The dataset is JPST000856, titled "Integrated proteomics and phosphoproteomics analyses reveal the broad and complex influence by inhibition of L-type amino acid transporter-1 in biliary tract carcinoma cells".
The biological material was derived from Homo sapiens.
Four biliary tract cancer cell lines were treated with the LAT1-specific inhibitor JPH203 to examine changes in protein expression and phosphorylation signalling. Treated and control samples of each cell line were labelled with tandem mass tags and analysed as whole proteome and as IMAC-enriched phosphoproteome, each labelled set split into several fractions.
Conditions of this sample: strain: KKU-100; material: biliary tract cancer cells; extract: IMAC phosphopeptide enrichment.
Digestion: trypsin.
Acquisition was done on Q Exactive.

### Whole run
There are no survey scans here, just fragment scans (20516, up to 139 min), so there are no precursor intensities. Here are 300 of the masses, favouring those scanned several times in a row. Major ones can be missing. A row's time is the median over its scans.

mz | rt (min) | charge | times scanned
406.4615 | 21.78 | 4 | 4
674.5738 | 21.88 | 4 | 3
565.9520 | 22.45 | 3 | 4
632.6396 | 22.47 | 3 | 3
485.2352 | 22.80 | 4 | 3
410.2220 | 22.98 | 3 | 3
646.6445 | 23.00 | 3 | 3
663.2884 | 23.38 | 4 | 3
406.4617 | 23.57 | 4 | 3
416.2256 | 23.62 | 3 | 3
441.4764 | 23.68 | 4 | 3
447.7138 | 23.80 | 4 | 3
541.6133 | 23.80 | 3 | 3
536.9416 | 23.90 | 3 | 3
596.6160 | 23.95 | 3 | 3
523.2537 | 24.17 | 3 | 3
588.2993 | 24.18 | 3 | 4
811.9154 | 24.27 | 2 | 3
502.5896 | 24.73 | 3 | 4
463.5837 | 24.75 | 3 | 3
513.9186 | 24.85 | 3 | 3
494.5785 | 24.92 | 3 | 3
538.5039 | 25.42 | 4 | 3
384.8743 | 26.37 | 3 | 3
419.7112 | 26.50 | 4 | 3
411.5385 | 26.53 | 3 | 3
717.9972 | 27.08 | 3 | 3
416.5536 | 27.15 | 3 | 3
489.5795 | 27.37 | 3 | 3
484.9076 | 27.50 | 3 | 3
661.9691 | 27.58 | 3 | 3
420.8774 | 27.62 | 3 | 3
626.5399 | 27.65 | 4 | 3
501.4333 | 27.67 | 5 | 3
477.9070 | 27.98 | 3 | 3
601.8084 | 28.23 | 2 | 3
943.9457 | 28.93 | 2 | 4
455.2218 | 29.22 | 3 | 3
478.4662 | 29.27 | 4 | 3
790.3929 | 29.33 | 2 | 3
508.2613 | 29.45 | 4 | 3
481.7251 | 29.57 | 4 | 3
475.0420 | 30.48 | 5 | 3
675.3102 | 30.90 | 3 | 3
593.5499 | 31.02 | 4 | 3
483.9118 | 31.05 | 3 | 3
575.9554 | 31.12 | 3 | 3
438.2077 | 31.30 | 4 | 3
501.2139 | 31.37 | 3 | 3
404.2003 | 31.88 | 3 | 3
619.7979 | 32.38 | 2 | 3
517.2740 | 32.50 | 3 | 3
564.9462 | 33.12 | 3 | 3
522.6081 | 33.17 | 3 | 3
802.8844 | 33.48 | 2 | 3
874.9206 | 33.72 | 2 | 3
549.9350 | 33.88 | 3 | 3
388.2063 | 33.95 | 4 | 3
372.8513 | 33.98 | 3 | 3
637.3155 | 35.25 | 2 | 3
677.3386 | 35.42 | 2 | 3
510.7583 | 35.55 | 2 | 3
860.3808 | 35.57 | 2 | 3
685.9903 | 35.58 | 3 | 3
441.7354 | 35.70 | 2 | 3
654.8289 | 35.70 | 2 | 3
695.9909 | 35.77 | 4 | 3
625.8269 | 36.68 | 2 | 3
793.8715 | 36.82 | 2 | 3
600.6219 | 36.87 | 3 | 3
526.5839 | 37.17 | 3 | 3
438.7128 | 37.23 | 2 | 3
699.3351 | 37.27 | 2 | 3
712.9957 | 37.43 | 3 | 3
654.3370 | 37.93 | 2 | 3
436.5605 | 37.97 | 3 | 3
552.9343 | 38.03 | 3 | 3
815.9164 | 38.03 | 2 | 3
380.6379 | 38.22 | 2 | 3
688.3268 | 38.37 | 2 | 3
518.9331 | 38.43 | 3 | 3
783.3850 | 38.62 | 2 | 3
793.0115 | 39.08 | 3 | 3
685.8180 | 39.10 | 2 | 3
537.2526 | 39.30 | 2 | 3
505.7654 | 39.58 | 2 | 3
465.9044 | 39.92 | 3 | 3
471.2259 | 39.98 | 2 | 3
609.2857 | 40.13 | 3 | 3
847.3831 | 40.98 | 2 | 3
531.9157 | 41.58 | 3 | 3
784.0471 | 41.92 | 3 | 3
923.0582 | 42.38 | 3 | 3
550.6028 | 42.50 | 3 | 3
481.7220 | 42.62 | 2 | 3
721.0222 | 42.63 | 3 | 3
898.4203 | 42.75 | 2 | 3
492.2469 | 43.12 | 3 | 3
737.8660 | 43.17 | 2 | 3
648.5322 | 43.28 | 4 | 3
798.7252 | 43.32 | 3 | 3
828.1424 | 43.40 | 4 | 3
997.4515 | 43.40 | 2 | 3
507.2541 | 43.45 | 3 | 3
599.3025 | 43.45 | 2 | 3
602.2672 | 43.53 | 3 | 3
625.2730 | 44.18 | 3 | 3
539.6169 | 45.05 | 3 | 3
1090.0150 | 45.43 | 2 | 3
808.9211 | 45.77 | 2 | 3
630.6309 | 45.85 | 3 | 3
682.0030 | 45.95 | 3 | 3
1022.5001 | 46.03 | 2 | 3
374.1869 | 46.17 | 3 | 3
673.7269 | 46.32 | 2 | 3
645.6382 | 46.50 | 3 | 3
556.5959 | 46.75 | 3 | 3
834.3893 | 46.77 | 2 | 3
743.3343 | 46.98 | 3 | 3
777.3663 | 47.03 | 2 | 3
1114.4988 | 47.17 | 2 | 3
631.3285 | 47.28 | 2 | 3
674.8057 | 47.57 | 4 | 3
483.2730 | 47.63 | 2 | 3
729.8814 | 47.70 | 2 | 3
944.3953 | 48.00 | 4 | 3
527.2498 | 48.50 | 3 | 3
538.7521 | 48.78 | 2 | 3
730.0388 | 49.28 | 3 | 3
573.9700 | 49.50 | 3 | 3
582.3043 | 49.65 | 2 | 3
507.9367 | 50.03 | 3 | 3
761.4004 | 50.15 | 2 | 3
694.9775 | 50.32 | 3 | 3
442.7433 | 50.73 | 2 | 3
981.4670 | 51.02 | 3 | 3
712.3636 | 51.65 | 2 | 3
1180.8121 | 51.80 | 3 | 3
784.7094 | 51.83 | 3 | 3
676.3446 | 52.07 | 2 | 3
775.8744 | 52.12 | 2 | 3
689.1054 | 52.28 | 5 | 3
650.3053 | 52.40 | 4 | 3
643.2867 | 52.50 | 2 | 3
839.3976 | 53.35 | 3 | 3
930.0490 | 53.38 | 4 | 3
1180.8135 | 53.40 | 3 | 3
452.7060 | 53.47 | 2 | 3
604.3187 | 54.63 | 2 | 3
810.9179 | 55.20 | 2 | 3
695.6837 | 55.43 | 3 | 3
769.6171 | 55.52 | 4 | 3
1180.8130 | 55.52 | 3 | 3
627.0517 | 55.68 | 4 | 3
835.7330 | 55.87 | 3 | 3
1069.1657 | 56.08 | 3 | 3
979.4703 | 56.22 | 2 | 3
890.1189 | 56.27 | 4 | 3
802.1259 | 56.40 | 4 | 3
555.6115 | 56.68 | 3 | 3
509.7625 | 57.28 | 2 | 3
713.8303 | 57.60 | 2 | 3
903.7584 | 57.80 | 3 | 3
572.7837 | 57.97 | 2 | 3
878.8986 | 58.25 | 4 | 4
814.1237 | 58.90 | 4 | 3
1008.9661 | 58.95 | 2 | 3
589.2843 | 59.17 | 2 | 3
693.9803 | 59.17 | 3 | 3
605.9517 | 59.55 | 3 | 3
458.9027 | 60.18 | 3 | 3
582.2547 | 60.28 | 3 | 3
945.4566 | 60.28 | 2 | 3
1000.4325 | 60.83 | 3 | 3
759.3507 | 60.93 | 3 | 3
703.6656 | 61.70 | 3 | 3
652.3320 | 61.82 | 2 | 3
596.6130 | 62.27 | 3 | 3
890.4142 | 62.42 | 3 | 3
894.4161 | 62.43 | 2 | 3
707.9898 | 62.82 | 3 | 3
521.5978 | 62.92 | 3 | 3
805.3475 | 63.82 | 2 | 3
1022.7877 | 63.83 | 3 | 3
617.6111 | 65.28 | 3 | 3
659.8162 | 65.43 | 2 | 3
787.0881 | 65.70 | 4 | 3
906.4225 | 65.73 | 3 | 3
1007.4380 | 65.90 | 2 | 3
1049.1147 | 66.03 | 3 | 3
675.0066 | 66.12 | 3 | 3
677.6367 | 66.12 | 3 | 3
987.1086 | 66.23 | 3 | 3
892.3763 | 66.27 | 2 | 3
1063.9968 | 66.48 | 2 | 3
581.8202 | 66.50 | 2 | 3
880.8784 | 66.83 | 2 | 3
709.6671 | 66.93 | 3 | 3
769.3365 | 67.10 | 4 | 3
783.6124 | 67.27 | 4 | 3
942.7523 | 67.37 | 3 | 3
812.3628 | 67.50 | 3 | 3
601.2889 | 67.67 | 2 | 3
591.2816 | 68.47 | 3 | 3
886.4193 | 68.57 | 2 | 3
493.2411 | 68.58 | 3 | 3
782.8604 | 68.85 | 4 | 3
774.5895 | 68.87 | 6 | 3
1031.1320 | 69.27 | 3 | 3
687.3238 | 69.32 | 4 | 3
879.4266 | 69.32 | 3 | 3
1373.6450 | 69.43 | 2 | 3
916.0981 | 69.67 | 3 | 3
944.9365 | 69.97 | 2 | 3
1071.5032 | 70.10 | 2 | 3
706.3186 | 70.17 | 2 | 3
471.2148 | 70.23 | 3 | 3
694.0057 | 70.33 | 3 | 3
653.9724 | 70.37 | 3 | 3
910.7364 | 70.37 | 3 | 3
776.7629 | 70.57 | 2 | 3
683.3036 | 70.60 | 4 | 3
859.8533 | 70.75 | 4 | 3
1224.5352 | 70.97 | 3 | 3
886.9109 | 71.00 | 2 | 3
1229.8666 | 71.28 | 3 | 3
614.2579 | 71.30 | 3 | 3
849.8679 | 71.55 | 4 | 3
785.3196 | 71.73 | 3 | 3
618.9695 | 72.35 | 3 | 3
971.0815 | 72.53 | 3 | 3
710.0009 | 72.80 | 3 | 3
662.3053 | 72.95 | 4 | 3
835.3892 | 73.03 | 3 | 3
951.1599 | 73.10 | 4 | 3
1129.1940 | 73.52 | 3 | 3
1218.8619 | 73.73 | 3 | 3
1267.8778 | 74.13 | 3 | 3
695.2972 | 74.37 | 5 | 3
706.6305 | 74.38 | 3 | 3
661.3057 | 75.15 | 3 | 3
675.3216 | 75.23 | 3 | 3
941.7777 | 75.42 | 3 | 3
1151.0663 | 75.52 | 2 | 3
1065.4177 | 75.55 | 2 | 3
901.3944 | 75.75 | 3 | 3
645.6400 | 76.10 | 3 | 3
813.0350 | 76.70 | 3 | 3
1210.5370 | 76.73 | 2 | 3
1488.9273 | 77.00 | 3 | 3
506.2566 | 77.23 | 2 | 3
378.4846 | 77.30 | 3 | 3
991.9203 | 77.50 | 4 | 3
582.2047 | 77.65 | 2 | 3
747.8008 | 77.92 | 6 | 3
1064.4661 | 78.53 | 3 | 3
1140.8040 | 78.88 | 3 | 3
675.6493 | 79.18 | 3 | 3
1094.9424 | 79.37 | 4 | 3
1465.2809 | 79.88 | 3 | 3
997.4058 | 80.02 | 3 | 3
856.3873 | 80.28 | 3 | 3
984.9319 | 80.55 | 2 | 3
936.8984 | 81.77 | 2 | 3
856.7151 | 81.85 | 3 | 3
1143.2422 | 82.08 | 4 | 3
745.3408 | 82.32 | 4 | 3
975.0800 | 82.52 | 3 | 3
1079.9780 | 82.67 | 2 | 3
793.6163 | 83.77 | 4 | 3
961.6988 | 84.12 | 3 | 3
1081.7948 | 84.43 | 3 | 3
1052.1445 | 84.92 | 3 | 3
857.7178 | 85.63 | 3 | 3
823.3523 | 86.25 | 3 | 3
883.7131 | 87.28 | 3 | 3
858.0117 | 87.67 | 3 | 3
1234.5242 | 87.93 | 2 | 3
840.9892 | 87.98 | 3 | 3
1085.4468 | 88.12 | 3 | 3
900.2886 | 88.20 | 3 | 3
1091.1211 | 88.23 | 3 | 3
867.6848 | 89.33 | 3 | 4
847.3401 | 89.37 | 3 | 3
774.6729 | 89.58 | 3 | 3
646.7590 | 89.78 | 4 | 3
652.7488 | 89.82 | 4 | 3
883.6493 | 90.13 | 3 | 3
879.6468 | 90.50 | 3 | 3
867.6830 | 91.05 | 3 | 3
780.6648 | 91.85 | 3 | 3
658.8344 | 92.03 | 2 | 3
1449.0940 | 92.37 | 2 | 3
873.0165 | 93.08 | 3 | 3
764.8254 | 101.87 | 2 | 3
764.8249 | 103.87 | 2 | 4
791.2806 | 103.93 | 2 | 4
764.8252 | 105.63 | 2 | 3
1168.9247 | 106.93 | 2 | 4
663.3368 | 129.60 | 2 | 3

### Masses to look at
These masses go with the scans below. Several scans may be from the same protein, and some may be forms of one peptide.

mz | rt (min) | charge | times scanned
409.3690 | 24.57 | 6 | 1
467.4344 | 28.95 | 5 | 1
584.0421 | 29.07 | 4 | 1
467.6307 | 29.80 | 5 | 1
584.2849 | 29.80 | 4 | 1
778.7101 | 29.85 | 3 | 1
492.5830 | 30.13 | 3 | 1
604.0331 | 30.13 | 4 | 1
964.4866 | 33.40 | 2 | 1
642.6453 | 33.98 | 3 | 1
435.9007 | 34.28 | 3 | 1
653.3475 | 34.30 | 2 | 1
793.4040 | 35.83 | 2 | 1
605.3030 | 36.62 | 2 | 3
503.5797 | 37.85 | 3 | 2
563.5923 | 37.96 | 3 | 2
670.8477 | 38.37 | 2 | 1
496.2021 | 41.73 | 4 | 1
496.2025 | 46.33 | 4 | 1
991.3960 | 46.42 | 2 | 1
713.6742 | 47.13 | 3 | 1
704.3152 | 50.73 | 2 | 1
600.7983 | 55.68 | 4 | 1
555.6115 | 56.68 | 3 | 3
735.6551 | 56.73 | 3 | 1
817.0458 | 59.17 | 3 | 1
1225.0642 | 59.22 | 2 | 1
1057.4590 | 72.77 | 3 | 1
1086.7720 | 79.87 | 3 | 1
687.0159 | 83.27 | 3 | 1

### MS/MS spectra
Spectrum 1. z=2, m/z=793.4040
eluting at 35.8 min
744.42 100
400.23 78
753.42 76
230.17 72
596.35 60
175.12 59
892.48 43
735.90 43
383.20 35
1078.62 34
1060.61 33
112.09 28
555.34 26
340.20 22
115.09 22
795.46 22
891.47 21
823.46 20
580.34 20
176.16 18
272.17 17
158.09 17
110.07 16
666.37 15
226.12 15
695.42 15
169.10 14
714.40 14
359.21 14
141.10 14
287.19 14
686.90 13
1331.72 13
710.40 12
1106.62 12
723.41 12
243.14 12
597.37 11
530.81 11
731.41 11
Call: (tmt)-GGPRPES(ph)PVPAGR (99%)
From: Phosphatidylserine synthase 2 (PTDSS2, Q9BVG9)
Ions assigned:
m/z 112.09: imm(R-NH3)
m/z 141.10: int(PA-CO)
m/z 158.09: y1-NH3
m/z 169.10: int(PA)
m/z 175.12: y1
m/z 226.12: int(PAG)
m/z 230.17: intact tag
m/z 287.19: b1
m/z 383.20: y4-NH3
m/z 400.23: y4
m/z 580.34: b4-NH3
m/z 596.35: y6
m/z 597.37: b4
m/z 744.42: parent-H3PO4 2+
m/z 823.46: b6
m/z 891.47: y9-H3PO4
m/z 892.48: b7-H3PO4

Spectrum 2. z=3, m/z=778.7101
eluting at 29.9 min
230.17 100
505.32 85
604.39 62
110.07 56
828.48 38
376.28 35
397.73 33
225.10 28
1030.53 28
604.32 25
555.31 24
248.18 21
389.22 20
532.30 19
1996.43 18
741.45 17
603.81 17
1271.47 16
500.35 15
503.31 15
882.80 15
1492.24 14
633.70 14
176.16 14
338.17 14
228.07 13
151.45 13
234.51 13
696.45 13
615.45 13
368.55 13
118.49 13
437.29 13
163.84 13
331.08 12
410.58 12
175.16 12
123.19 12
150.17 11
Call: (tmt)-RRHDS(ph)VEN(deam)SDSHVEK(tmt) (80%); else (tmt)-RRHDSVENS(ph)DSHVEK(tmt) via the M+1 peak (5%); else something else (15%)
From: Ubiquitin carboxyl-terminal hydrolase 42 (USP42, Q9H9J4)
Ions assigned (best match):
m/z 110.07: imm(H)
m/z 225.10: int(SH)
m/z 230.17: intact tag
m/z 376.28: y1
m/z 389.22: b4-NH3 2+
m/z 397.73: b4 2+
m/z 505.32: y2
m/z 603.81: b8-H3PO4 2+
m/z 604.32: b8-H3PO4 2+ isotope
m/z 604.39: y3
m/z 741.45: y4
m/z 828.48: y5
m/z 1030.53: y7

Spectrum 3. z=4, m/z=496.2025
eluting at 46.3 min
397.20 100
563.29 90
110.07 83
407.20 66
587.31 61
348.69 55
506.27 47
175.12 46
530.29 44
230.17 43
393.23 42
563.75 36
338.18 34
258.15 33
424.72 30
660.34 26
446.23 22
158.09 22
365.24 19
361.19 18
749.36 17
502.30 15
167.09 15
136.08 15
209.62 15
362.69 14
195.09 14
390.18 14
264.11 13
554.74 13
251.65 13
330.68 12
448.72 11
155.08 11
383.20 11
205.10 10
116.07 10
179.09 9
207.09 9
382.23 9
Call: (tmt)-YHGHS(ph)MSDPGVS(ph)YR (90%); else (tmt)-YHGHSMS(ph)DPGVS(ph)YR (10%)
From: Pyruvate dehydrogenase E1 component subunit alpha, somatic form, mitochondrial (PDHA1, P08559) (or a close relative)
Ions assigned (best match):
m/z 110.07: imm(H)
m/z 136.08: imm(Y)
m/z 155.08: int(PG)
m/z 158.09: y1-NH3
m/z 167.09: int(HG-CO)
m/z 175.12: y1
m/z 195.09: int(HG)
m/z 230.17: intact tag
m/z 330.68: y6-H3PO4 2+
m/z 338.18: y2
m/z 362.69: b4 2+
m/z 365.24: a1
m/z 393.23: b1
m/z 397.20: b5-H3PO4 2+
m/z 407.20: y3-H3PO4
m/z 502.30: a2
m/z 506.27: y4-H3PO4
m/z 530.29: b2
m/z 563.29: y5-H3PO4
m/z 563.75: b8-H3PO4 2+
m/z 587.31: b3
m/z 660.34: y6-H3PO4

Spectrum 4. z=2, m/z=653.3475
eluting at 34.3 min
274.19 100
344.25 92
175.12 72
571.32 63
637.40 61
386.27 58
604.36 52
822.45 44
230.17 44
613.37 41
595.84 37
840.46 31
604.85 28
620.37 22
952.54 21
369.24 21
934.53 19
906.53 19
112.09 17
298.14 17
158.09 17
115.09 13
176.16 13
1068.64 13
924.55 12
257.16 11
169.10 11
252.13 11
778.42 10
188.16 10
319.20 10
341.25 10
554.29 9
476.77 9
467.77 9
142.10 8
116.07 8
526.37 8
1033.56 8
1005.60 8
Call: (tmt)-RPAT(ph)PAEVR (99%)
From: SH2 domain-containing adapter protein B (SHB, Q15464)
Ions assigned:
m/z 112.09: imm(R-NH3)
m/z 158.09: y1-NH3
m/z 169.10: int(PA)
m/z 175.12: y1
m/z 230.17: intact tag
m/z 257.16: y2-NH3
m/z 274.19: y2
m/z 298.14: int(PAE)
m/z 319.20: b4-H3PO4 2+
m/z 386.27: b1
m/z 467.77: b7-H3PO4 2+
m/z 526.37: a3
m/z 554.29: y5-NH3
m/z 571.32: y5
m/z 604.36: parent-H3PO4 2+
m/z 637.40: b4-H3PO4
m/z 822.45: y8-H3PO4
m/z 934.53: b7-H3PO4

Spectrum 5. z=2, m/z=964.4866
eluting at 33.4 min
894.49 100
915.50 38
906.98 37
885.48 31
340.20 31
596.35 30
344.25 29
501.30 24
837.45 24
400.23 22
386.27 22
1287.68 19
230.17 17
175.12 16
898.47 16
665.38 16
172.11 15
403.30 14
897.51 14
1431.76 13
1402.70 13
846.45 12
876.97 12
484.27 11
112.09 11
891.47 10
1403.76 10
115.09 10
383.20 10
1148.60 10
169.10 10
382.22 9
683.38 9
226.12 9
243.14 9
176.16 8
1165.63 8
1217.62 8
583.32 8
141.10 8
Compared with scan 1, the neutral mass is about 342.17 Da heavier. Shared peaks include scan 1's y1, y4 and y6. Shifted by that mass: scan 1's b6 to 1165.63 (b9 here).
Call: (tmt)-RDAGGPRPES(ph)PVPAGR (90%)
From: Phosphatidylserine synthase 2 (PTDSS2, Q9BVG9)
Ions assigned:
m/z 112.09: imm(R-NH3)
m/z 175.12: y1
m/z 226.12: int(PAG)
m/z 230.17: intact tag
m/z 382.22: y4-H2O
m/z 383.20: y4-NH3
m/z 386.27: b1
m/z 400.23: y4
m/z 484.27: b2-NH3
m/z 501.30: b2
m/z 583.32: b9 2+
m/z 596.35: y6
m/z 665.38: y7-H3PO4
m/z 891.47: y9-H3PO4
m/z 915.50: parent-H3PO4 2+
m/z 1148.60: b9-NH3
m/z 1165.63: b9

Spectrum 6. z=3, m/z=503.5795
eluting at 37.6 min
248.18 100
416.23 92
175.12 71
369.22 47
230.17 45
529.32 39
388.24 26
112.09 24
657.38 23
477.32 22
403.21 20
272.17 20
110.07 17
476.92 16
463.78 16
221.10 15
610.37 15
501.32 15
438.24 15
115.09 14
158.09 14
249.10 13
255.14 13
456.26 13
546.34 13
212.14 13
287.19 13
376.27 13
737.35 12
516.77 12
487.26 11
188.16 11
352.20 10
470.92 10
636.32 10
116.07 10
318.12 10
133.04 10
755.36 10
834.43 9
Call: (tmt)-GELQC(cam)RS(ph)PPR (99%)
From: TBC1 domain family member 10A (TBC1D10A, Q9BXI6)
Ions assigned:
m/z 112.09: imm(R-NH3)
m/z 133.04: imm(C(cam))
m/z 158.09: y1-NH3
m/z 175.12: y1
m/z 230.17: intact tag
m/z 255.14: y2-NH3
m/z 272.17: y2
m/z 287.19: b1
m/z 352.20: y3-NH3
m/z 369.22: y3
m/z 388.24: a2
m/z 416.23: b2
m/z 438.24: y4-H3PO4
m/z 470.92: parent-H3PO4 3+
m/z 487.26: b6 2+
m/z 501.32: a3
m/z 529.32: b3
m/z 657.38: b4

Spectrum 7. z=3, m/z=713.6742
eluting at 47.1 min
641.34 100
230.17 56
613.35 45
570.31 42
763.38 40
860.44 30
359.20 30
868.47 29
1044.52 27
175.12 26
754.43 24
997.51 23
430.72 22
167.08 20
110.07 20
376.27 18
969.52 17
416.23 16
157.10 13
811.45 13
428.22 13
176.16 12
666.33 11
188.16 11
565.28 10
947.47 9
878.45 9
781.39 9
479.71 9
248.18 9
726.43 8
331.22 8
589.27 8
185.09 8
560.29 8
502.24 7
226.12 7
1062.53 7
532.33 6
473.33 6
Call: (tmt)-EGPGALGGEPSPPTHS(ph)PSR (98%)
From: Protein KRBA1 (KRBA1, A5PL33)
Ions assigned:
m/z 110.07: imm(H)
m/z 157.10: int(PS-CO)
m/z 167.08: int(PS-H2O)
m/z 175.12: y1
m/z 185.09: int(PS)
m/z 226.12: int(PGA)
m/z 230.17: intact tag
m/z 331.22: a1
m/z 359.20: y3
m/z 416.23: b2
m/z 428.22: y4-H3PO4
m/z 430.72: y8-H3PO4 2+
m/z 479.71: y8 2+
m/z 565.28: y5-H3PO4
m/z 570.31: b4
m/z 613.35: a5
m/z 641.34: b5
m/z 666.33: y6-H3PO4
m/z 726.43: a6
m/z 754.43: b6
m/z 763.38: y7-H3PO4
m/z 811.45: b7
m/z 860.44: y8-H3PO4
m/z 868.47: b8
m/z 947.47: y9-H3PO4
m/z 969.52: a9
m/z 997.51: b9
m/z 1044.52: y10-H3PO4

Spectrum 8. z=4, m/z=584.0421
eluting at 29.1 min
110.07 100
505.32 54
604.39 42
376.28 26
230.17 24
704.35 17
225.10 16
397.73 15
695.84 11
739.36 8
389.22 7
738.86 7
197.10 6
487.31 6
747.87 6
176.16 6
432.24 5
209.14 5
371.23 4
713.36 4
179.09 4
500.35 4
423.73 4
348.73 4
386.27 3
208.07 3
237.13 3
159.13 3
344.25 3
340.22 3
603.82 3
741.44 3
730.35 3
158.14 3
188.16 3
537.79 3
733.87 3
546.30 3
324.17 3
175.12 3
Call: (tmt)-RRHDS(ph)VENSDSHVEK(tmt) (98%)
From: Ubiquitin carboxyl-terminal hydrolase 42 (USP42, Q9H9J4)
Ions assigned:
m/z 110.07: imm(H)
m/z 197.10: int(SH-CO)
m/z 209.14: int(HV-CO)
m/z 225.10: int(SH)
m/z 230.17: intact tag
m/z 237.13: int(HV)
m/z 324.17: int(SHV)
m/z 340.22: b3 2+
m/z 371.23: y4 2+
m/z 376.28: y1
m/z 386.27: b1
m/z 389.22: b4-NH3 2+
m/z 397.73: b4 2+
m/z 432.24: b5-H3PO4 2+
m/z 487.31: y2-H2O
m/z 505.32: y2
m/z 546.30: b7-H3PO4 2+
m/z 604.39: y3
m/z 704.35: b10-H3PO4 2+
m/z 741.44: y4
m/z 747.87: b11-H3PO4 2+

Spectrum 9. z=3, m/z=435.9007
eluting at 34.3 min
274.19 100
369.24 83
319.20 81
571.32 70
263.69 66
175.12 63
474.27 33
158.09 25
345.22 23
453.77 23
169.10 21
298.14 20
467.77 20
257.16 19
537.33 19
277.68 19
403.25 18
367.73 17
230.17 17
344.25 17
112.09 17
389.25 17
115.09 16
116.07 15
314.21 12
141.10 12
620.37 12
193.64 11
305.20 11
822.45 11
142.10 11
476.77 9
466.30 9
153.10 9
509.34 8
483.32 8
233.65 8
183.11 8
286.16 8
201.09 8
The same neutral mass as scan 4, in a different charge state and at about the same time. The peaks in common include scan 4's y1, y2 and y5.
Call: (tmt)-RPAT(ph)PAEVR (99%)
From: SH2 domain-containing adapter protein B (SHB, Q15464)
Ions assigned:
m/z 112.09: imm(R-NH3)
m/z 141.10: int(PA-CO)
m/z 158.09: y1-NH3
m/z 169.10: int(PA)
m/z 175.12: y1
m/z 193.64: b1 2+
m/z 201.09: int(AE)
m/z 230.17: intact tag
m/z 233.65: b2-NH3 2+
m/z 257.16: y2-NH3
m/z 274.19: y2
m/z 277.68: b3 2+
m/z 286.16: y5 2+
m/z 298.14: int(PAE)
m/z 319.20: b4-H3PO4 2+
m/z 367.73: b5-H3PO4 2+
m/z 466.30: b2-NH3
m/z 467.77: b7-H3PO4 2+
m/z 474.27: y4
m/z 483.32: b2
m/z 537.33: b3-NH3
m/z 571.32: y5
m/z 822.45: y8-H3PO4

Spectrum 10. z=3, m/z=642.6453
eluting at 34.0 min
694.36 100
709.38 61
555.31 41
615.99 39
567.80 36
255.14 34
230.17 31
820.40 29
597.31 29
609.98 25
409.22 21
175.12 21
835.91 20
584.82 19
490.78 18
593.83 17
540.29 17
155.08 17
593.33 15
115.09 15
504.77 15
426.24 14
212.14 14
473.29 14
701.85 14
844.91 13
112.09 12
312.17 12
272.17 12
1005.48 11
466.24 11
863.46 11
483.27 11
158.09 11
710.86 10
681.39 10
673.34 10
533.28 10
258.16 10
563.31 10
Call: (tmt)-ERGPGPGQGS(ph)PGGGPGPR (99%)
From: Probable tRNA (uracil-O(2)-)-methyltransferase (TRMT44, Q8IYL2)
Ions assigned:
m/z 112.09: imm(R-NH3)
m/z 155.08: int(GP)
m/z 158.09: y1-NH3
m/z 175.12: y1
m/z 230.17: intact tag
m/z 255.14: y2-NH3
m/z 258.16: b2 2+
m/z 272.17: y2
m/z 312.17: y3-NH3
m/z 409.22: y4-NH3
m/z 426.24: y4
m/z 466.24: y5-NH3
m/z 483.27: y5
m/z 504.77: b8 2+
m/z 533.28: b9 2+
m/z 540.29: y6
m/z 555.31: b3-NH3
m/z 567.80: b10-H3PO4 2+
m/z 597.31: y7
m/z 609.98: parent-H3PO4 3+
m/z 673.34: b13-H3PO4 2+
m/z 694.36: y8
m/z 701.85: b14-H3PO4 2+
m/z 709.38: b5-NH3
m/z 820.40: y10-H3PO4
m/z 863.46: b7-NH3
m/z 1005.48: y12-H3PO4

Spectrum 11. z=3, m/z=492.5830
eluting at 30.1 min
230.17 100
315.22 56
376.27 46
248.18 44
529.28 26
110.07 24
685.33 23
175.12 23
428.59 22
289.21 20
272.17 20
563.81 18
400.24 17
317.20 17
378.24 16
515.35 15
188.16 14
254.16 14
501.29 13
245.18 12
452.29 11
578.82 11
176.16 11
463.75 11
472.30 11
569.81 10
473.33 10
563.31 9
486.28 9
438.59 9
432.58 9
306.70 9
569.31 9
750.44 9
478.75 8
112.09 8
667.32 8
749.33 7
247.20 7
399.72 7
Call: (tmt)-SM(ox)ESS(ph)PRK(tmt) (75%); else (tmt)-SM(ox)ES(ph)SPRK(tmt) (10%)
From: Lysine-rich nucleolar protein 1 (KNOP1, Q1ED39)
Ions assigned (best match):
m/z 112.09: imm(R-NH3)
m/z 230.17: intact tag
m/z 289.21: a1
m/z 306.70: y3-NH3 2+
m/z 315.22: y3 2+
m/z 317.20: b1
m/z 376.27: y1
m/z 400.24: b2-CH4SO
m/z 515.35: y2-NH3
m/z 529.28: b3-CH4SO
m/z 749.33: b5-H3PO4

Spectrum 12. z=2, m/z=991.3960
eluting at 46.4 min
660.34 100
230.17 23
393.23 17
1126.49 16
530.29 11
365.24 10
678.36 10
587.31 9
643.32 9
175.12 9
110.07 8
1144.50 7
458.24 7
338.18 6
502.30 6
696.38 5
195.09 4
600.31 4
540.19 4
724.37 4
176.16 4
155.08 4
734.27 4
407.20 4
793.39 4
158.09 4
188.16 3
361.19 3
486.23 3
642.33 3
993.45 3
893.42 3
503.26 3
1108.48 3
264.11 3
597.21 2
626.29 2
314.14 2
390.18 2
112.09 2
The same neutral mass as scan 3, in a different charge state and at about the same time. Recurring here: that scan's b1, b2, b3, y1 and y2.
Call: (tmt)-YHGHS(ph)MSDPGVS(ph)YR (95%)
From: Pyruvate dehydrogenase E1 component subunit alpha, somatic form, mitochondrial (PDHA1, P08559) (or a close relative)
Ions assigned:
m/z 110.07: imm(H)
m/z 112.09: imm(R-NH3)
m/z 155.08: int(PG)
m/z 158.09: y1-NH3
m/z 175.12: y1
m/z 195.09: int(HG)
m/z 230.17: intact tag
m/z 338.18: y2
m/z 365.24: a1
m/z 393.23: b1
m/z 407.20: y3-H3PO4
m/z 502.30: a2
m/z 530.29: b2
m/z 587.31: b3
m/z 660.34: y6-H3PO4
m/z 696.38: a4
m/z 724.37: b4
m/z 793.39: b5-H3PO4
m/z 993.45: y9-H3PO4
m/z 1126.49: b8-H3PO4

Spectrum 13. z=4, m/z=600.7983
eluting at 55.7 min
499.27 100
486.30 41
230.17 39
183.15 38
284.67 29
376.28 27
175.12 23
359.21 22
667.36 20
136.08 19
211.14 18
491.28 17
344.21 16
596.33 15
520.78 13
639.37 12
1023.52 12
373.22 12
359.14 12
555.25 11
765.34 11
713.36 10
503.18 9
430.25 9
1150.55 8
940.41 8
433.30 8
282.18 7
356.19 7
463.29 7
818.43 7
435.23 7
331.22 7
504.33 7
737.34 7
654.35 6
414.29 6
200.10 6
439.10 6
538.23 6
Call: (tmt)-EAS(ph)PAPLAQGEPGREDLPTR (99%)
From: PHD and RING finger domain-containing protein 1 (PHRF1, Q9P1Y6)
Ions assigned:
m/z 175.12: y1
m/z 183.15: int(PL-CO)
m/z 200.10: int(AQ)
m/z 211.14: int(PL)
m/z 230.17: intact tag
m/z 282.18: int(APL)
m/z 331.22: a1
m/z 356.19: y3-NH3
m/z 359.21: b1
m/z 373.22: y3
m/z 430.25: b2
m/z 486.30: y4
m/z 499.27: b3-H3PO4
m/z 520.78: y9 2+
m/z 555.25: int(PGRED)
m/z 596.33: b4-H3PO4
m/z 667.36: b5-H3PO4
m/z 713.36: y13 2+
m/z 737.34: a5
m/z 765.34: b5
m/z 818.43: y15 2+
m/z 1023.52: y9-NH3

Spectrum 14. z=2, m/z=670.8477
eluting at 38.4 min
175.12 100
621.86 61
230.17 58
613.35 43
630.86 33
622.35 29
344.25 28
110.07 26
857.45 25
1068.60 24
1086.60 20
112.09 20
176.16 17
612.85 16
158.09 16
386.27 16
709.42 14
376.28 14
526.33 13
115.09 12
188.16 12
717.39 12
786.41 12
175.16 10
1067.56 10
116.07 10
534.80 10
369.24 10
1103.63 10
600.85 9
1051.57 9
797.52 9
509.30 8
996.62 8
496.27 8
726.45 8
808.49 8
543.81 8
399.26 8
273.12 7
Call: (tmt)-RAS(ph)LSVQDR (95%); else (tmt)-RASLS(ph)VQDR (5%)
From: Protein mono-ADP-ribosyltransferase PARP10 (PARP10, Q53GL7)
Ions assigned (best match):
m/z 112.09: imm(R-NH3)
m/z 158.09: y1-NH3
m/z 175.12: y1
m/z 230.17: intact tag
m/z 273.12: y2-NH3
m/z 386.27: b1
m/z 526.33: b3-H3PO4
m/z 534.80: b8-H3PO4 2+
m/z 621.86: parent-H3PO4 2+
m/z 717.39: y6
m/z 726.45: b5-H3PO4
m/z 786.41: y7-H3PO4
m/z 857.45: y8-H3PO4
m/z 1068.60: b8-H3PO4

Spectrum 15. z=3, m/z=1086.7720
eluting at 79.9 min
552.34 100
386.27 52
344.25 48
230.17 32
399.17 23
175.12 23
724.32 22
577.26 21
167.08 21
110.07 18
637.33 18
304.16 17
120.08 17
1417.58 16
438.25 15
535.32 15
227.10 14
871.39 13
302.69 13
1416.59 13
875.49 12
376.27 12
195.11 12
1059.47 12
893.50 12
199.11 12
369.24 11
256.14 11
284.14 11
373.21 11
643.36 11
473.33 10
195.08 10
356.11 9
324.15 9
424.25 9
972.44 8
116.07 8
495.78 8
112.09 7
Call: (tmt)-RPS(ph)PPEPWDEEDGAS(ph)C(cam)STFFGSEER (90%); else (tmt)-RPS(ph)PPEPWDEEDGASC(cam)S(ph)TFFGSEER (5%)
From: PHD and RING finger domain-containing protein 1 (PHRF1, Q9P1Y6)
Ions assigned (best match):
m/z 112.09: imm(R-NH3)
m/z 120.08: imm(F)
m/z 175.12: y1
m/z 195.11: int(PP)
m/z 199.11: int(PE-CO)
m/z 227.10: int(PE)
m/z 230.17: intact tag
m/z 256.14: int(PW-CO)
m/z 284.14: int(PW)
m/z 304.16: y2
m/z 324.15: int(PPE)
m/z 386.27: b1
m/z 399.17: int(PWD)
m/z 438.25: b6-H3PO4 2+
m/z 552.34: b3-H3PO4
m/z 577.26: y5
m/z 637.33: b9-H3PO4 2+
m/z 724.32: y6
m/z 871.39: y7
m/z 875.49: b6-H3PO4
m/z 972.44: y8
m/z 1059.47: y9
m/z 1416.59: y13-H3PO4
m/z 1417.58: y13-H3PO4 isotope

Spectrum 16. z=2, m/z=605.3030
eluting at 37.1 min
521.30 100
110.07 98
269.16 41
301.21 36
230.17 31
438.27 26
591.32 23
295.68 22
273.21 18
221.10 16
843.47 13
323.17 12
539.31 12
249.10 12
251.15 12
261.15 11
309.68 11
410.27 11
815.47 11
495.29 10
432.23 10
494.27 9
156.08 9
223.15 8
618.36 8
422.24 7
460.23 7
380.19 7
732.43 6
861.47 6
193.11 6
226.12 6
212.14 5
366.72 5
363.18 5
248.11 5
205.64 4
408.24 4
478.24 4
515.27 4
Call: not identified

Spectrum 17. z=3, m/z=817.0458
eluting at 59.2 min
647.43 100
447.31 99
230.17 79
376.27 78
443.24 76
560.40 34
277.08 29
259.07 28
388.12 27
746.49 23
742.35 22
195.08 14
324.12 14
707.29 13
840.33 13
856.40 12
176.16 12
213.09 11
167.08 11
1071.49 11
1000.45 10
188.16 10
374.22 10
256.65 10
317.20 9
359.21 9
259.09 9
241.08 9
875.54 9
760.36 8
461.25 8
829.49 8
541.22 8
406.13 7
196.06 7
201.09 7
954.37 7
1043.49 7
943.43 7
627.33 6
Call: (tmt)-SGS(ph)PSDNSGAEEM(ox)EVSLAK(tmt) (98%)
From: RAC-alpha serine/threonine-protein kinase (AKT1, P31749)
Ions assigned:
m/z 201.09: int(AE)
m/z 230.17: intact tag
m/z 241.08: int(EE-H2O)
m/z 259.07: int(EM(ox)-H2O)
m/z 259.09: int(EE)
m/z 277.08: int(EM(ox))
m/z 317.20: b1
m/z 374.22: b2
m/z 376.27: y1
m/z 388.12: int(EEM(ox)-H2O)
m/z 406.13: int(EEM(ox))
m/z 443.24: b3-H3PO4
m/z 447.31: y2
m/z 541.22: b3
m/z 560.40: y3
m/z 627.33: b5-H3PO4
m/z 647.43: y4
m/z 707.29: b5-H2O
m/z 742.35: b6-H3PO4
m/z 746.49: y5
m/z 840.33: b6
m/z 856.40: b7-H3PO4
m/z 875.54: y6
m/z 943.43: b8-H3PO4
m/z 954.37: b7
m/z 1000.45: b9-H3PO4
m/z 1071.49: b10-H3PO4

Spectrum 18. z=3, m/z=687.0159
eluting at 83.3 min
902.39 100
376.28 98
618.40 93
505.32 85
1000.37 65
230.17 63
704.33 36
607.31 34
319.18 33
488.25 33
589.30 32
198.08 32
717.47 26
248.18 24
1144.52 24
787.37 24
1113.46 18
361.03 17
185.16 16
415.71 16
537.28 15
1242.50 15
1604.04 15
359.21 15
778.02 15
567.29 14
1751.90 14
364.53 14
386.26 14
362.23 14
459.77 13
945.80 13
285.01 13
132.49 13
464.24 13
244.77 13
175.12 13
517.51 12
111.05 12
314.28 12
Call: (tmt)-EETDT(ph)DLEVVLEK(tmt) via the M+1 peak (99%)
From: Lysine-rich nucleolar protein 1 (KNOP1, Q1ED39)
Ions assigned:
m/z 230.17: intact tag
m/z 359.21: b1
m/z 376.28: y1
m/z 488.25: b2
m/z 505.32: y2
m/z 589.30: b3
m/z 618.40: y3
m/z 704.33: b4
m/z 717.47: y4
m/z 787.37: b5-H3PO4
m/z 902.39: b6-H3PO4
m/z 1000.37: b6
m/z 1113.46: b7
m/z 1144.52: b8-H3PO4
m/z 1242.50: b8

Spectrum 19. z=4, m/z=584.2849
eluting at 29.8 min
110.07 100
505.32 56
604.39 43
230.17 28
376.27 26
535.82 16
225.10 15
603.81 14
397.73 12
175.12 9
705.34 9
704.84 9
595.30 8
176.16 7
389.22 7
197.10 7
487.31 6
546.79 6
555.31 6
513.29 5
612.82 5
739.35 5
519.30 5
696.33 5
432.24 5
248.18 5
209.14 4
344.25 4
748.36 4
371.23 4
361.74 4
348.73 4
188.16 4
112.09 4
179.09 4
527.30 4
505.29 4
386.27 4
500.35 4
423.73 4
Compared with scan 8, the neutral mass is about 0.97 Da heavier. The peaks in common include that scan's b1, b4 2+, y1, y2, y3 and y4 2+.
Call: (tmt)-RRHDS(ph)VEN(deam)SDSHVEK(tmt) (90%)
From: Ubiquitin carboxyl-terminal hydrolase 42 (USP42, Q9H9J4)
Ions assigned:
m/z 110.07: imm(H)
m/z 112.09: imm(R-NH3)
m/z 197.10: int(SH-CO)
m/z 225.10: int(SH)
m/z 230.17: intact tag
m/z 371.23: y4 2+
m/z 376.27: y1
m/z 386.27: b1
m/z 389.22: b4-NH3 2+
m/z 397.73: b4 2+
m/z 432.24: b5-H3PO4 2+
m/z 487.31: y2-H2O
m/z 505.32: y2
m/z 603.81: b8-H3PO4 2+
m/z 604.39: y3
m/z 704.84: b10-H3PO4 2+
m/z 705.34: b10-H3PO4 2+ isotope
m/z 748.36: b11-H3PO4 2+

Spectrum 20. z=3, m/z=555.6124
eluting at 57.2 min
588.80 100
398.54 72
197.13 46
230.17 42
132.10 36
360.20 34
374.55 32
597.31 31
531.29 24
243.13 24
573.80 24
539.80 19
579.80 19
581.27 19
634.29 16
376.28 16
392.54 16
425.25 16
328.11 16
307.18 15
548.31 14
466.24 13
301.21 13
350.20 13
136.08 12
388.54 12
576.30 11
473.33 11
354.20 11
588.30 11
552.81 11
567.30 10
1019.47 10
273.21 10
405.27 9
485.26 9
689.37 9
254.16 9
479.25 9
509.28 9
Call: (tmt)-ASS(ph)RPRPDDLEI (55%); else (tmt)-AS(ph)SRPRPDDLEI (45%)
From: Gap junction alpha-1 protein (GJA1, P17302)
Ions assigned (best match):
m/z 132.10: y1
m/z 230.17: intact tag
m/z 243.13: y2-H2O
m/z 273.21: a1
m/z 301.21: b1
m/z 307.18: b4-H3PO4 2+
m/z 328.11: int(PDD)
m/z 466.24: int(PRPD)
m/z 531.29: b7 2+
m/z 539.80: b8-H3PO4 2+
m/z 579.80: b8-H2O 2+
m/z 581.27: int(PRPDD)
m/z 588.80: b8 2+
m/z 597.31: b9-H3PO4 2+

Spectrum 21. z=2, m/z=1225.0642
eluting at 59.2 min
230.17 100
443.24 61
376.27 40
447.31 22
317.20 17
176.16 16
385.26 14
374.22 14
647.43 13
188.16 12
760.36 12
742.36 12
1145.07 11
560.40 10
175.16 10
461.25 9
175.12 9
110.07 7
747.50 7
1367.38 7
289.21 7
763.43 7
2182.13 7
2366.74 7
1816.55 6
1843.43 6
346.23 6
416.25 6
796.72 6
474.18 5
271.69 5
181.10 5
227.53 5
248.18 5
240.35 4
The same neutral mass as scan 17, in a different charge state and at about the same time. A modification may sit on another residue here, which would move the fragments between the two sites. Recurring here: scan 17's b1, b2, y1, y2, y3 and y4.
Call: (tmt)-SGSPSDNS(ph)GAEEM(ox)EVSLAK(tmt) (75%); else (tmt)-SGS(ph)PSDNSGAEEM(ox)EVSLAK(tmt) (10%); else (tmt)-SGSPS(ph)DNSGAEEM(ox)EVSLAK(tmt) (5%)
From: RAC-alpha serine/threonine-protein kinase (AKT1, P31749)
Ions assigned (best match):
m/z 230.17: intact tag
m/z 289.21: a1
m/z 317.20: b1
m/z 346.23: a2
m/z 374.22: b2
m/z 376.27: y1
m/z 443.24: b3-H2O
m/z 447.31: y2
m/z 461.25: b3
m/z 560.40: y3
m/z 647.43: y4
m/z 742.36: b6-H2O
m/z 760.36: b6

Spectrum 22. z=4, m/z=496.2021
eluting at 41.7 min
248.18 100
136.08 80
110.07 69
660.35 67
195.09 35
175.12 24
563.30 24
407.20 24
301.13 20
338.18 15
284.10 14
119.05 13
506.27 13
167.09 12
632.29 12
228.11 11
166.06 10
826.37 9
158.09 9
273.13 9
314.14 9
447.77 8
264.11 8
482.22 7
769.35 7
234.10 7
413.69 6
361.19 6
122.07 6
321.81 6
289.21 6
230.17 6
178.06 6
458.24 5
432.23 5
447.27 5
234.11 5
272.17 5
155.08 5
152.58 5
Call: (tmt)-Y(ph)HGHSMSDPGVS(ph)YR (50%); else (tmt)-YHGHS(ph)MSDPGVS(ph)YR (20%); else (tmt)-YHGHSMS(ph)DPGVS(ph)YR (15%)
From: Pyruvate dehydrogenase E1 component subunit alpha, somatic form, mitochondrial (PDHA1, P08559) (or a close relative)
Ions assigned (best match):
m/z 110.07: imm(H)
m/z 136.08: imm(Y)
m/z 155.08: int(PG)
m/z 158.09: y1-NH3
m/z 167.09: int(HG-CO)
m/z 175.12: y1
m/z 195.09: int(HG)
m/z 230.17: intact tag
m/z 338.18: y2
m/z 407.20: y3-H3PO4
m/z 506.27: y4-H3PO4
m/z 563.30: y5-H3PO4
m/z 660.35: y6-H3PO4

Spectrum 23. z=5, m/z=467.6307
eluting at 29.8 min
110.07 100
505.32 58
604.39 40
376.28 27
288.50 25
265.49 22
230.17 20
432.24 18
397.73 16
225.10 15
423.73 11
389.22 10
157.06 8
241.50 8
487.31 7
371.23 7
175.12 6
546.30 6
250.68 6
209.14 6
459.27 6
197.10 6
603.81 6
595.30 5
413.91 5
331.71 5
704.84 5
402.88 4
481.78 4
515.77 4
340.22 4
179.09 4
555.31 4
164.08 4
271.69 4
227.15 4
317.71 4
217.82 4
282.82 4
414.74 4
Call: (tmt)-RRHDS(ph)VENSDSHVEK(tmt) via the M+1 peak (90%)
From: Ubiquitin carboxyl-terminal hydrolase 42 (USP42, Q9H9J4)
Ions assigned:
m/z 110.07: imm(H)
m/z 197.10: int(SH-CO)
m/z 225.10: int(SH)
m/z 227.15: b3 3+
m/z 230.17: intact tag
m/z 265.49: b4 3+
m/z 271.69: b2 2+
m/z 331.71: b3-NH3 2+
m/z 340.22: b3 2+
m/z 371.23: y4 2+
m/z 376.28: y1
m/z 389.22: b4-NH3 2+
m/z 397.73: b4 2+
m/z 414.74: y5 2+
m/z 432.24: b5-H3PO4 2+
m/z 481.78: b6-H3PO4 2+
m/z 487.31: y2-H2O
m/z 505.32: y2
m/z 515.77: y7 2+
m/z 546.30: b7-H3PO4 2+
m/z 604.39: y3

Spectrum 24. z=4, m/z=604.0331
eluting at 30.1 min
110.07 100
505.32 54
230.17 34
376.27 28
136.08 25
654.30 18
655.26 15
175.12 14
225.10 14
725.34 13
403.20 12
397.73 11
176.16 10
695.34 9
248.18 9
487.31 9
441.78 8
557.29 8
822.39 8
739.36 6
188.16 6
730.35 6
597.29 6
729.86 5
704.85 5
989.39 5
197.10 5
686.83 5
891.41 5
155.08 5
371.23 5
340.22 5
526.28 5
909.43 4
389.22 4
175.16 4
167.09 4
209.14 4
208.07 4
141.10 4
Call: (tmt)-RRHDSVENS(ph)DS(ph)HVEK(tmt) (40%); else (tmt)-RRHDS(ph)VENS(ph)DSHVEK(tmt) (25%); else (tmt)-RRHDS(ph)VENSDS(ph)HVEK(tmt) (25%)
From: Ubiquitin carboxyl-terminal hydrolase 42 (USP42, Q9H9J4)
Ions assigned (best match):
m/z 110.07: imm(H)
m/z 230.17: intact tag
m/z 340.22: b3 2+
m/z 371.23: y4 2+
m/z 376.27: y1
m/z 389.22: b4-NH3 2+
m/z 397.73: b4 2+
m/z 487.31: y2-H2O
m/z 505.32: y2
m/z 891.41: y5-NH3

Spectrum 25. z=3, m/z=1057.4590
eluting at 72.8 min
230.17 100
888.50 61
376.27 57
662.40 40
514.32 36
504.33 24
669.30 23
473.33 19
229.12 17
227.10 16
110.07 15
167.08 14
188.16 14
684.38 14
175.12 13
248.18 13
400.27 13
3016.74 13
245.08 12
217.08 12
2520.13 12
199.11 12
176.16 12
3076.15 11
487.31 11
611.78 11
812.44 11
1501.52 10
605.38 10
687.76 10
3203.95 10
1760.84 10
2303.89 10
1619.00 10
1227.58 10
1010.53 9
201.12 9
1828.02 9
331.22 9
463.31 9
Call: (tmt)-GLNTS(ph)QESDDDILDESSS(ph)PEGTQK(tmt) (20%); else (tmt)-GLNTSQES(ph)DDDILDESSS(ph)PEGTQK(tmt) (15%); else (tmt)-GLNT(ph)SQESDDDILDESSS(ph)PEGTQK(tmt) (10%); else (tmt)-GLNTS(ph)QES(ph)DDDILDESSSPEGTQK(tmt) (5%); else something else (50%)
From: Rho guanine nucleotide exchange factor 16 (ARHGEF16, Q5VV41), if the peptide is right
Ions assigned (best match):
m/z 230.17: intact tag
m/z 376.27: y1
m/z 400.27: b2
m/z 487.31: y2-NH3
m/z 504.33: y2
m/z 514.32: b3
m/z 605.38: y3
m/z 662.40: y4
m/z 684.38: b5-H3PO4
m/z 812.44: b6-H3PO4
m/z 888.50: y6

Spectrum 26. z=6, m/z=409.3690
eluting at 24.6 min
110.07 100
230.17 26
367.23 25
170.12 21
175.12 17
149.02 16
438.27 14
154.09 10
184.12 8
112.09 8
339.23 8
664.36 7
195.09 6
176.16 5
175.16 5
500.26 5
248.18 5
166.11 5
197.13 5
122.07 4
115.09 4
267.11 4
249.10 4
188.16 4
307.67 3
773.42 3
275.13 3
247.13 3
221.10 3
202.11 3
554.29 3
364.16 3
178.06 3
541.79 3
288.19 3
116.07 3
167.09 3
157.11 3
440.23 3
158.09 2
Call: (tmt)-HAPEHHPGHGDRLS(ph)PGERR (90%)
From: Ubiquitin carboxyl-terminal hydrolase 42 (USP42, Q9H9J4)
Ions assigned:
m/z 110.07: imm(H)
m/z 112.09: imm(R-NH3)
m/z 157.11: y1-H2O
m/z 158.09: y1-NH3
m/z 166.11: y2 2+
m/z 167.09: int(GH-CO)
m/z 175.12: y1
m/z 184.12: b1 2+
m/z 195.09: int(GH)
m/z 230.17: intact tag
m/z 247.13: int(HH-CO)
m/z 249.10: int(EH-H2O)
m/z 267.11: int(EH)
m/z 275.13: int(HH)
m/z 307.67: y5 2+
m/z 339.23: a1
m/z 364.16: int(PEH)
m/z 367.23: b1
m/z 438.27: b2
m/z 500.26: y4-NH3
m/z 664.36: b4

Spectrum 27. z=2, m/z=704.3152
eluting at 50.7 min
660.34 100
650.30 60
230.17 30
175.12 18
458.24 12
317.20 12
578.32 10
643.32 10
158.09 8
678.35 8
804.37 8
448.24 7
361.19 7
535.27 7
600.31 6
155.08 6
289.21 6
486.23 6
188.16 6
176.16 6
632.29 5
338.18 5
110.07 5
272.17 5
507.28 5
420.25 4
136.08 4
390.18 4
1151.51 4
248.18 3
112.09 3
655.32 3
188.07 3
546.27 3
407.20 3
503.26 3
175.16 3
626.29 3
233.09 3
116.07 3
Call: (tmt)-SMSDPGVS(ph)YR (99%)
From: Pyruvate dehydrogenase E1 component subunit alpha, somatic form, mitochondrial (PDHA1, P08559) (or a close relative)
Ions assigned:
m/z 112.09: imm(R-NH3)
m/z 136.08: imm(Y)
m/z 155.08: int(PG)
m/z 158.09: y1-NH3
m/z 175.12: y1
m/z 230.17: intact tag
m/z 289.21: a1
m/z 317.20: b1
m/z 338.18: y2
m/z 407.20: y3-H3PO4
m/z 420.25: a2
m/z 448.24: b2
m/z 507.28: a3
m/z 535.27: b3
m/z 632.29: b4-H2O
m/z 650.30: b4
m/z 655.32: parent-H3PO4 2+
m/z 660.34: y6-H3PO4
m/z 804.37: b6

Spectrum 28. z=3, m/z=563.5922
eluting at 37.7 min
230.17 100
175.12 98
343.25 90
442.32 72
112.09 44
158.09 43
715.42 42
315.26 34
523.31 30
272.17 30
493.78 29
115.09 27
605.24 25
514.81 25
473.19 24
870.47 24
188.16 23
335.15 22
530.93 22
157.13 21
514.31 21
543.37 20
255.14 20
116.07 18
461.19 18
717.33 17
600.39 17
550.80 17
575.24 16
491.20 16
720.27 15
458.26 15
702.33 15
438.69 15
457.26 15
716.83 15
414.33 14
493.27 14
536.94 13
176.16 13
Call: (tmt)-LVTGDRNNSS(ph)C(cam)R via the M+1 peak (20%); else (tmt)-LVTGDRNNS(ph)SC(cam)R via the M+1 peak (15%); else something else (65%)
From: Gap junction alpha-1 protein (GJA1, P17302), if the peptide is right
Ions assigned (best match):
m/z 112.09: imm(R-NH3)
m/z 158.09: y1-NH3
m/z 175.12: y1
m/z 230.17: intact tag
m/z 315.26: a1
m/z 335.15: y2
m/z 343.25: b1
m/z 414.33: a2
m/z 442.32: b2
m/z 491.20: y4-H3PO4
m/z 543.37: b3
m/z 600.39: b4
m/z 605.24: y5-H3PO4
m/z 715.42: b5

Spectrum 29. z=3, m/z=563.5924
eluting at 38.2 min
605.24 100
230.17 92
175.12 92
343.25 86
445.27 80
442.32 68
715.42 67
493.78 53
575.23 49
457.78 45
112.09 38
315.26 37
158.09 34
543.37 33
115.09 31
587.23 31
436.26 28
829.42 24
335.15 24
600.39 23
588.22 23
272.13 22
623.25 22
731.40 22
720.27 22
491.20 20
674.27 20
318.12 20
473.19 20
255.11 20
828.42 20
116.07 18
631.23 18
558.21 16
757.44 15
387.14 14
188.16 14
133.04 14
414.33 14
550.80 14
Call: (tmt)-LVTGDRNNSS(ph)C(cam)R via the M+1 peak (55%); else (tmt)-LVTGDRNNS(ph)SC(cam)R via the M+1 peak (20%); else something else (25%)
From: Gap junction alpha-1 protein (GJA1, P17302), if the peptide is right
Ions assigned (best match):
m/z 112.09: imm(R-NH3)
m/z 133.04: imm(C(cam))
m/z 158.09: y1-NH3
m/z 175.12: y1
m/z 230.17: intact tag
m/z 272.13: int(DR)
m/z 315.26: a1
m/z 318.12: y2-NH3
m/z 335.15: y2
m/z 343.25: b1
m/z 414.33: a2
m/z 436.26: b6 2+
m/z 442.32: b2
m/z 491.20: y4-H3PO4
m/z 543.37: b3
m/z 600.39: b4
m/z 605.24: y5-H3PO4
m/z 715.42: b5

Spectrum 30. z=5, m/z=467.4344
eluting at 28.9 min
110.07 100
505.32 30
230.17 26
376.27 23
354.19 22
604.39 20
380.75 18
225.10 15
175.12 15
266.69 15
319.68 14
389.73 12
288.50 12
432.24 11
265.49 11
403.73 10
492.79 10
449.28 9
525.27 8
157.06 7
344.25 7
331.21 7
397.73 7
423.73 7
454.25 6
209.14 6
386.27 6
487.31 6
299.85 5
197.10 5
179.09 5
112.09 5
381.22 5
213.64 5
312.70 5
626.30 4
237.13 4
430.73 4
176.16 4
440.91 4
Same neutral mass as scan 8, at another charge and at about the same time. Recurring here: scan 8's b1, b4 2+, y1, y2 and y3.
Call: (tmt)-RRHDS(ph)VENSDSHVEK(tmt) (65%); else (tmt)-RRHDSVENSDS(ph)HVEK(tmt) (10%); else (tmt)-RRHDSVENS(ph)DSHVEK(tmt) (10%)
From: Ubiquitin carboxyl-terminal hydrolase 42 (USP42, Q9H9J4)
Ions assigned (best match):
m/z 110.07: imm(H)
m/z 112.09: imm(R-NH3)
m/z 197.10: int(SH-CO)
m/z 209.14: int(HV-CO)
m/z 225.10: int(SH)
m/z 230.17: intact tag
m/z 237.13: int(HV)
m/z 265.49: b4 3+
m/z 331.21: b3-H2O 2+
m/z 376.27: y1
m/z 386.27: b1
m/z 397.73: b4 2+
m/z 432.24: b5-H3PO4 2+
m/z 487.31: y2-H2O
m/z 505.32: y2
m/z 604.39: y3

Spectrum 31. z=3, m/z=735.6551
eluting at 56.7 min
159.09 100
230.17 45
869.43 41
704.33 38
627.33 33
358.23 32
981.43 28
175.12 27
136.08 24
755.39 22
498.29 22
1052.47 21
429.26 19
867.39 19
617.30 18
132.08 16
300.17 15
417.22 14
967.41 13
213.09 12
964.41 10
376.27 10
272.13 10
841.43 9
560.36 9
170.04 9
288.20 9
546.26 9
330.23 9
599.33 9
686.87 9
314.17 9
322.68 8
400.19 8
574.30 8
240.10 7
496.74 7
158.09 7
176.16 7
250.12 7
Call: (tmt)-QAS(ph)EQNWANYSAEQNR (99%)
From: Gap junction alpha-1 protein (GJA1, P17302)
Ions assigned:
m/z 136.08: imm(Y)
m/z 158.09: y1-NH3
m/z 159.09: imm(W)
m/z 175.12: y1
m/z 230.17: intact tag
m/z 272.13: y2-NH3
m/z 330.23: a1
m/z 358.23: b1
m/z 400.19: y3-NH3
m/z 417.22: y3
m/z 429.26: b2
m/z 498.29: b3-H3PO4
m/z 546.26: y4
m/z 617.30: y5
m/z 627.33: b4-H3PO4
m/z 704.33: y6
m/z 755.39: b5-H3PO4
m/z 867.39: y7
m/z 869.43: b6-H3PO4
m/z 964.41: y8-NH3
m/z 967.41: b6
m/z 981.43: y8
m/z 1052.47: y9

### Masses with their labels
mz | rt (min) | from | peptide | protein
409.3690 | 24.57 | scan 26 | (tmt)-HAPEHHPGHGDRLS(ph)PGERR | USP42
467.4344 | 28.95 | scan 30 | (tmt)-RRHDS(ph)VENSDSHVEK(tmt) (site uncertain) | USP42
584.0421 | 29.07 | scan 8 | (tmt)-RRHDS(ph)VENSDSHVEK(tmt) | USP42
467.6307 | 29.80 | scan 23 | (tmt)-RRHDS(ph)VENSDSHVEK(tmt) via the M+1 peak | USP42
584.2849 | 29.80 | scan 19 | (tmt)-RRHDS(ph)VEN(deam)SDSHVEK(tmt) | USP42
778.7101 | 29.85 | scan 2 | (tmt)-RRHDS(ph)VEN(deam)SDSHVEK(tmt) (modification uncertain) | USP42
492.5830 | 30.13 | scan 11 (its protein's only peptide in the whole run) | (tmt)-SM(ox)ESS(ph)PRK(tmt) (site uncertain) | KNOP1 (rests on one peptide)
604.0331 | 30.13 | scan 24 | (tmt)-RRHDSVENS(ph)DS(ph)HVEK(tmt) (site uncertain) | USP42
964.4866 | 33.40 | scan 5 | (tmt)-RDAGGPRPES(ph)PVPAGR | PTDSS2
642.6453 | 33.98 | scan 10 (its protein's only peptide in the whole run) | (tmt)-ERGPGPGQGS(ph)PGGGPGPR | TRMT44 (rests on one peptide)
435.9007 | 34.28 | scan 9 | (tmt)-RPAT(ph)PAEVR | SHB
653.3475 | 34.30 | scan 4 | (tmt)-RPAT(ph)PAEVR | SHB
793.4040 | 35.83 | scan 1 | (tmt)-GGPRPES(ph)PVPAGR | PTDSS2
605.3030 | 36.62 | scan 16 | not assigned | -
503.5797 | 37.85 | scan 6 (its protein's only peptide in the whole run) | (tmt)-GELQC(cam)RS(ph)PPR | TBC1D10A (rests on one peptide)
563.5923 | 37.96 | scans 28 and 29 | (tmt)-LVTGDRNNSS(ph)C(cam)R via the M+1 peak (uncertain) | GJA1, if the peptide is right
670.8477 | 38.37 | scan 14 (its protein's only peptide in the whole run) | (tmt)-RAS(ph)LSVQDR (site uncertain) | PARP10 (rests on one peptide)
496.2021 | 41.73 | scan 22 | (tmt)-Y(ph)HGHSMSDPGVS(ph)YR (site uncertain) | PDHA1 (or a close relative)
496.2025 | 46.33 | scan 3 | (tmt)-YHGHS(ph)MSDPGVS(ph)YR (site uncertain) | PDHA1 (or a close relative)
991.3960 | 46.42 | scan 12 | (tmt)-YHGHS(ph)MSDPGVS(ph)YR | PDHA1 (or a close relative)
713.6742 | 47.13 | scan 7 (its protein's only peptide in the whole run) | (tmt)-EGPGALGGEPSPPTHS(ph)PSR | KRBA1 (rests on one peptide)
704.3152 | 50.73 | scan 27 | (tmt)-SMSDPGVS(ph)YR | PDHA1 (or a close relative)
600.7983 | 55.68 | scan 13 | (tmt)-EAS(ph)PAPLAQGEPGREDLPTR | PHRF1
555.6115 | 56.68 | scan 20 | (tmt)-ASS(ph)RPRPDDLEI (site uncertain) | GJA1
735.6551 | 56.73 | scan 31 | (tmt)-QAS(ph)EQNWANYSAEQNR | GJA1
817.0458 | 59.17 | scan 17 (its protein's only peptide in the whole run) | (tmt)-SGS(ph)PSDNSGAEEM(ox)EVSLAK(tmt) | AKT1 (rests on one peptide)
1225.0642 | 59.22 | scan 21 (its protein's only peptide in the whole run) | (tmt)-SGSPSDNS(ph)GAEEM(ox)EVSLAK(tmt) (site uncertain) | AKT1 (rests on one peptide)
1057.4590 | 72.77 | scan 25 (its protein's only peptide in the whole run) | (tmt)-GLNTS(ph)QESDDDILDESSS(ph)PEGTQK(tmt) (only a guess) | ARHGEF16, if the peptide is right (rests on one peptide)
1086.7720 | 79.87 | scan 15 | (tmt)-RPS(ph)PPEPWDEEDGAS(ph)C(cam)STFFGSEER (site uncertain) | PHRF1
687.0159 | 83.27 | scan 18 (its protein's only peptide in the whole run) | (tmt)-EETDT(ph)DLEVVLEK(tmt) via the M+1 peak | KNOP1 (rests on one peptide)

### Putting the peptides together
- Scans 1 and 5: 2 peptides of Phosphatidylserine synthase 2 (PTDSS2, Q9BVG9). These scans cover residues 7-22 of its 487 residues.
- Scans 2, 8, 19, 23, 24, 26 and 30: 2 peptides of Ubiquitin carboxyl-terminal hydrolase 42 (USP42, Q9H9J4). These scans cover residues 994-1012 and 1162-1176 of its 1324 residues.
- Scans 3, 12, 22 and 27: 2 peptides of Pyruvate dehydrogenase E1 component subunit alpha, somatic form, mitochondrial (PDHA1, P08559). These scans cover residues 289-302 of its 390 residues. Each could also come from a close relative.
- Scans 11 and 18: 2 peptides of Lysine-rich nucleolar protein 1 (KNOP1, Q1ED39). These scans cover residues 234-241 and 306-318 of its 458 residues.
- Scans 13 and 15: 2 peptides of PHD and RING finger domain-containing protein 1 (PHRF1, Q9P1Y6). These scans cover residues 934-958 and 1200-1219 of its 1649 residues.
- Scans 20 and 31: 2 peptides of Gap junction alpha-1 protein (GJA1, P17302). These scans cover residues 304-319 and 371-382 of its 382 residues. Scans 28 and 29 may belong here too.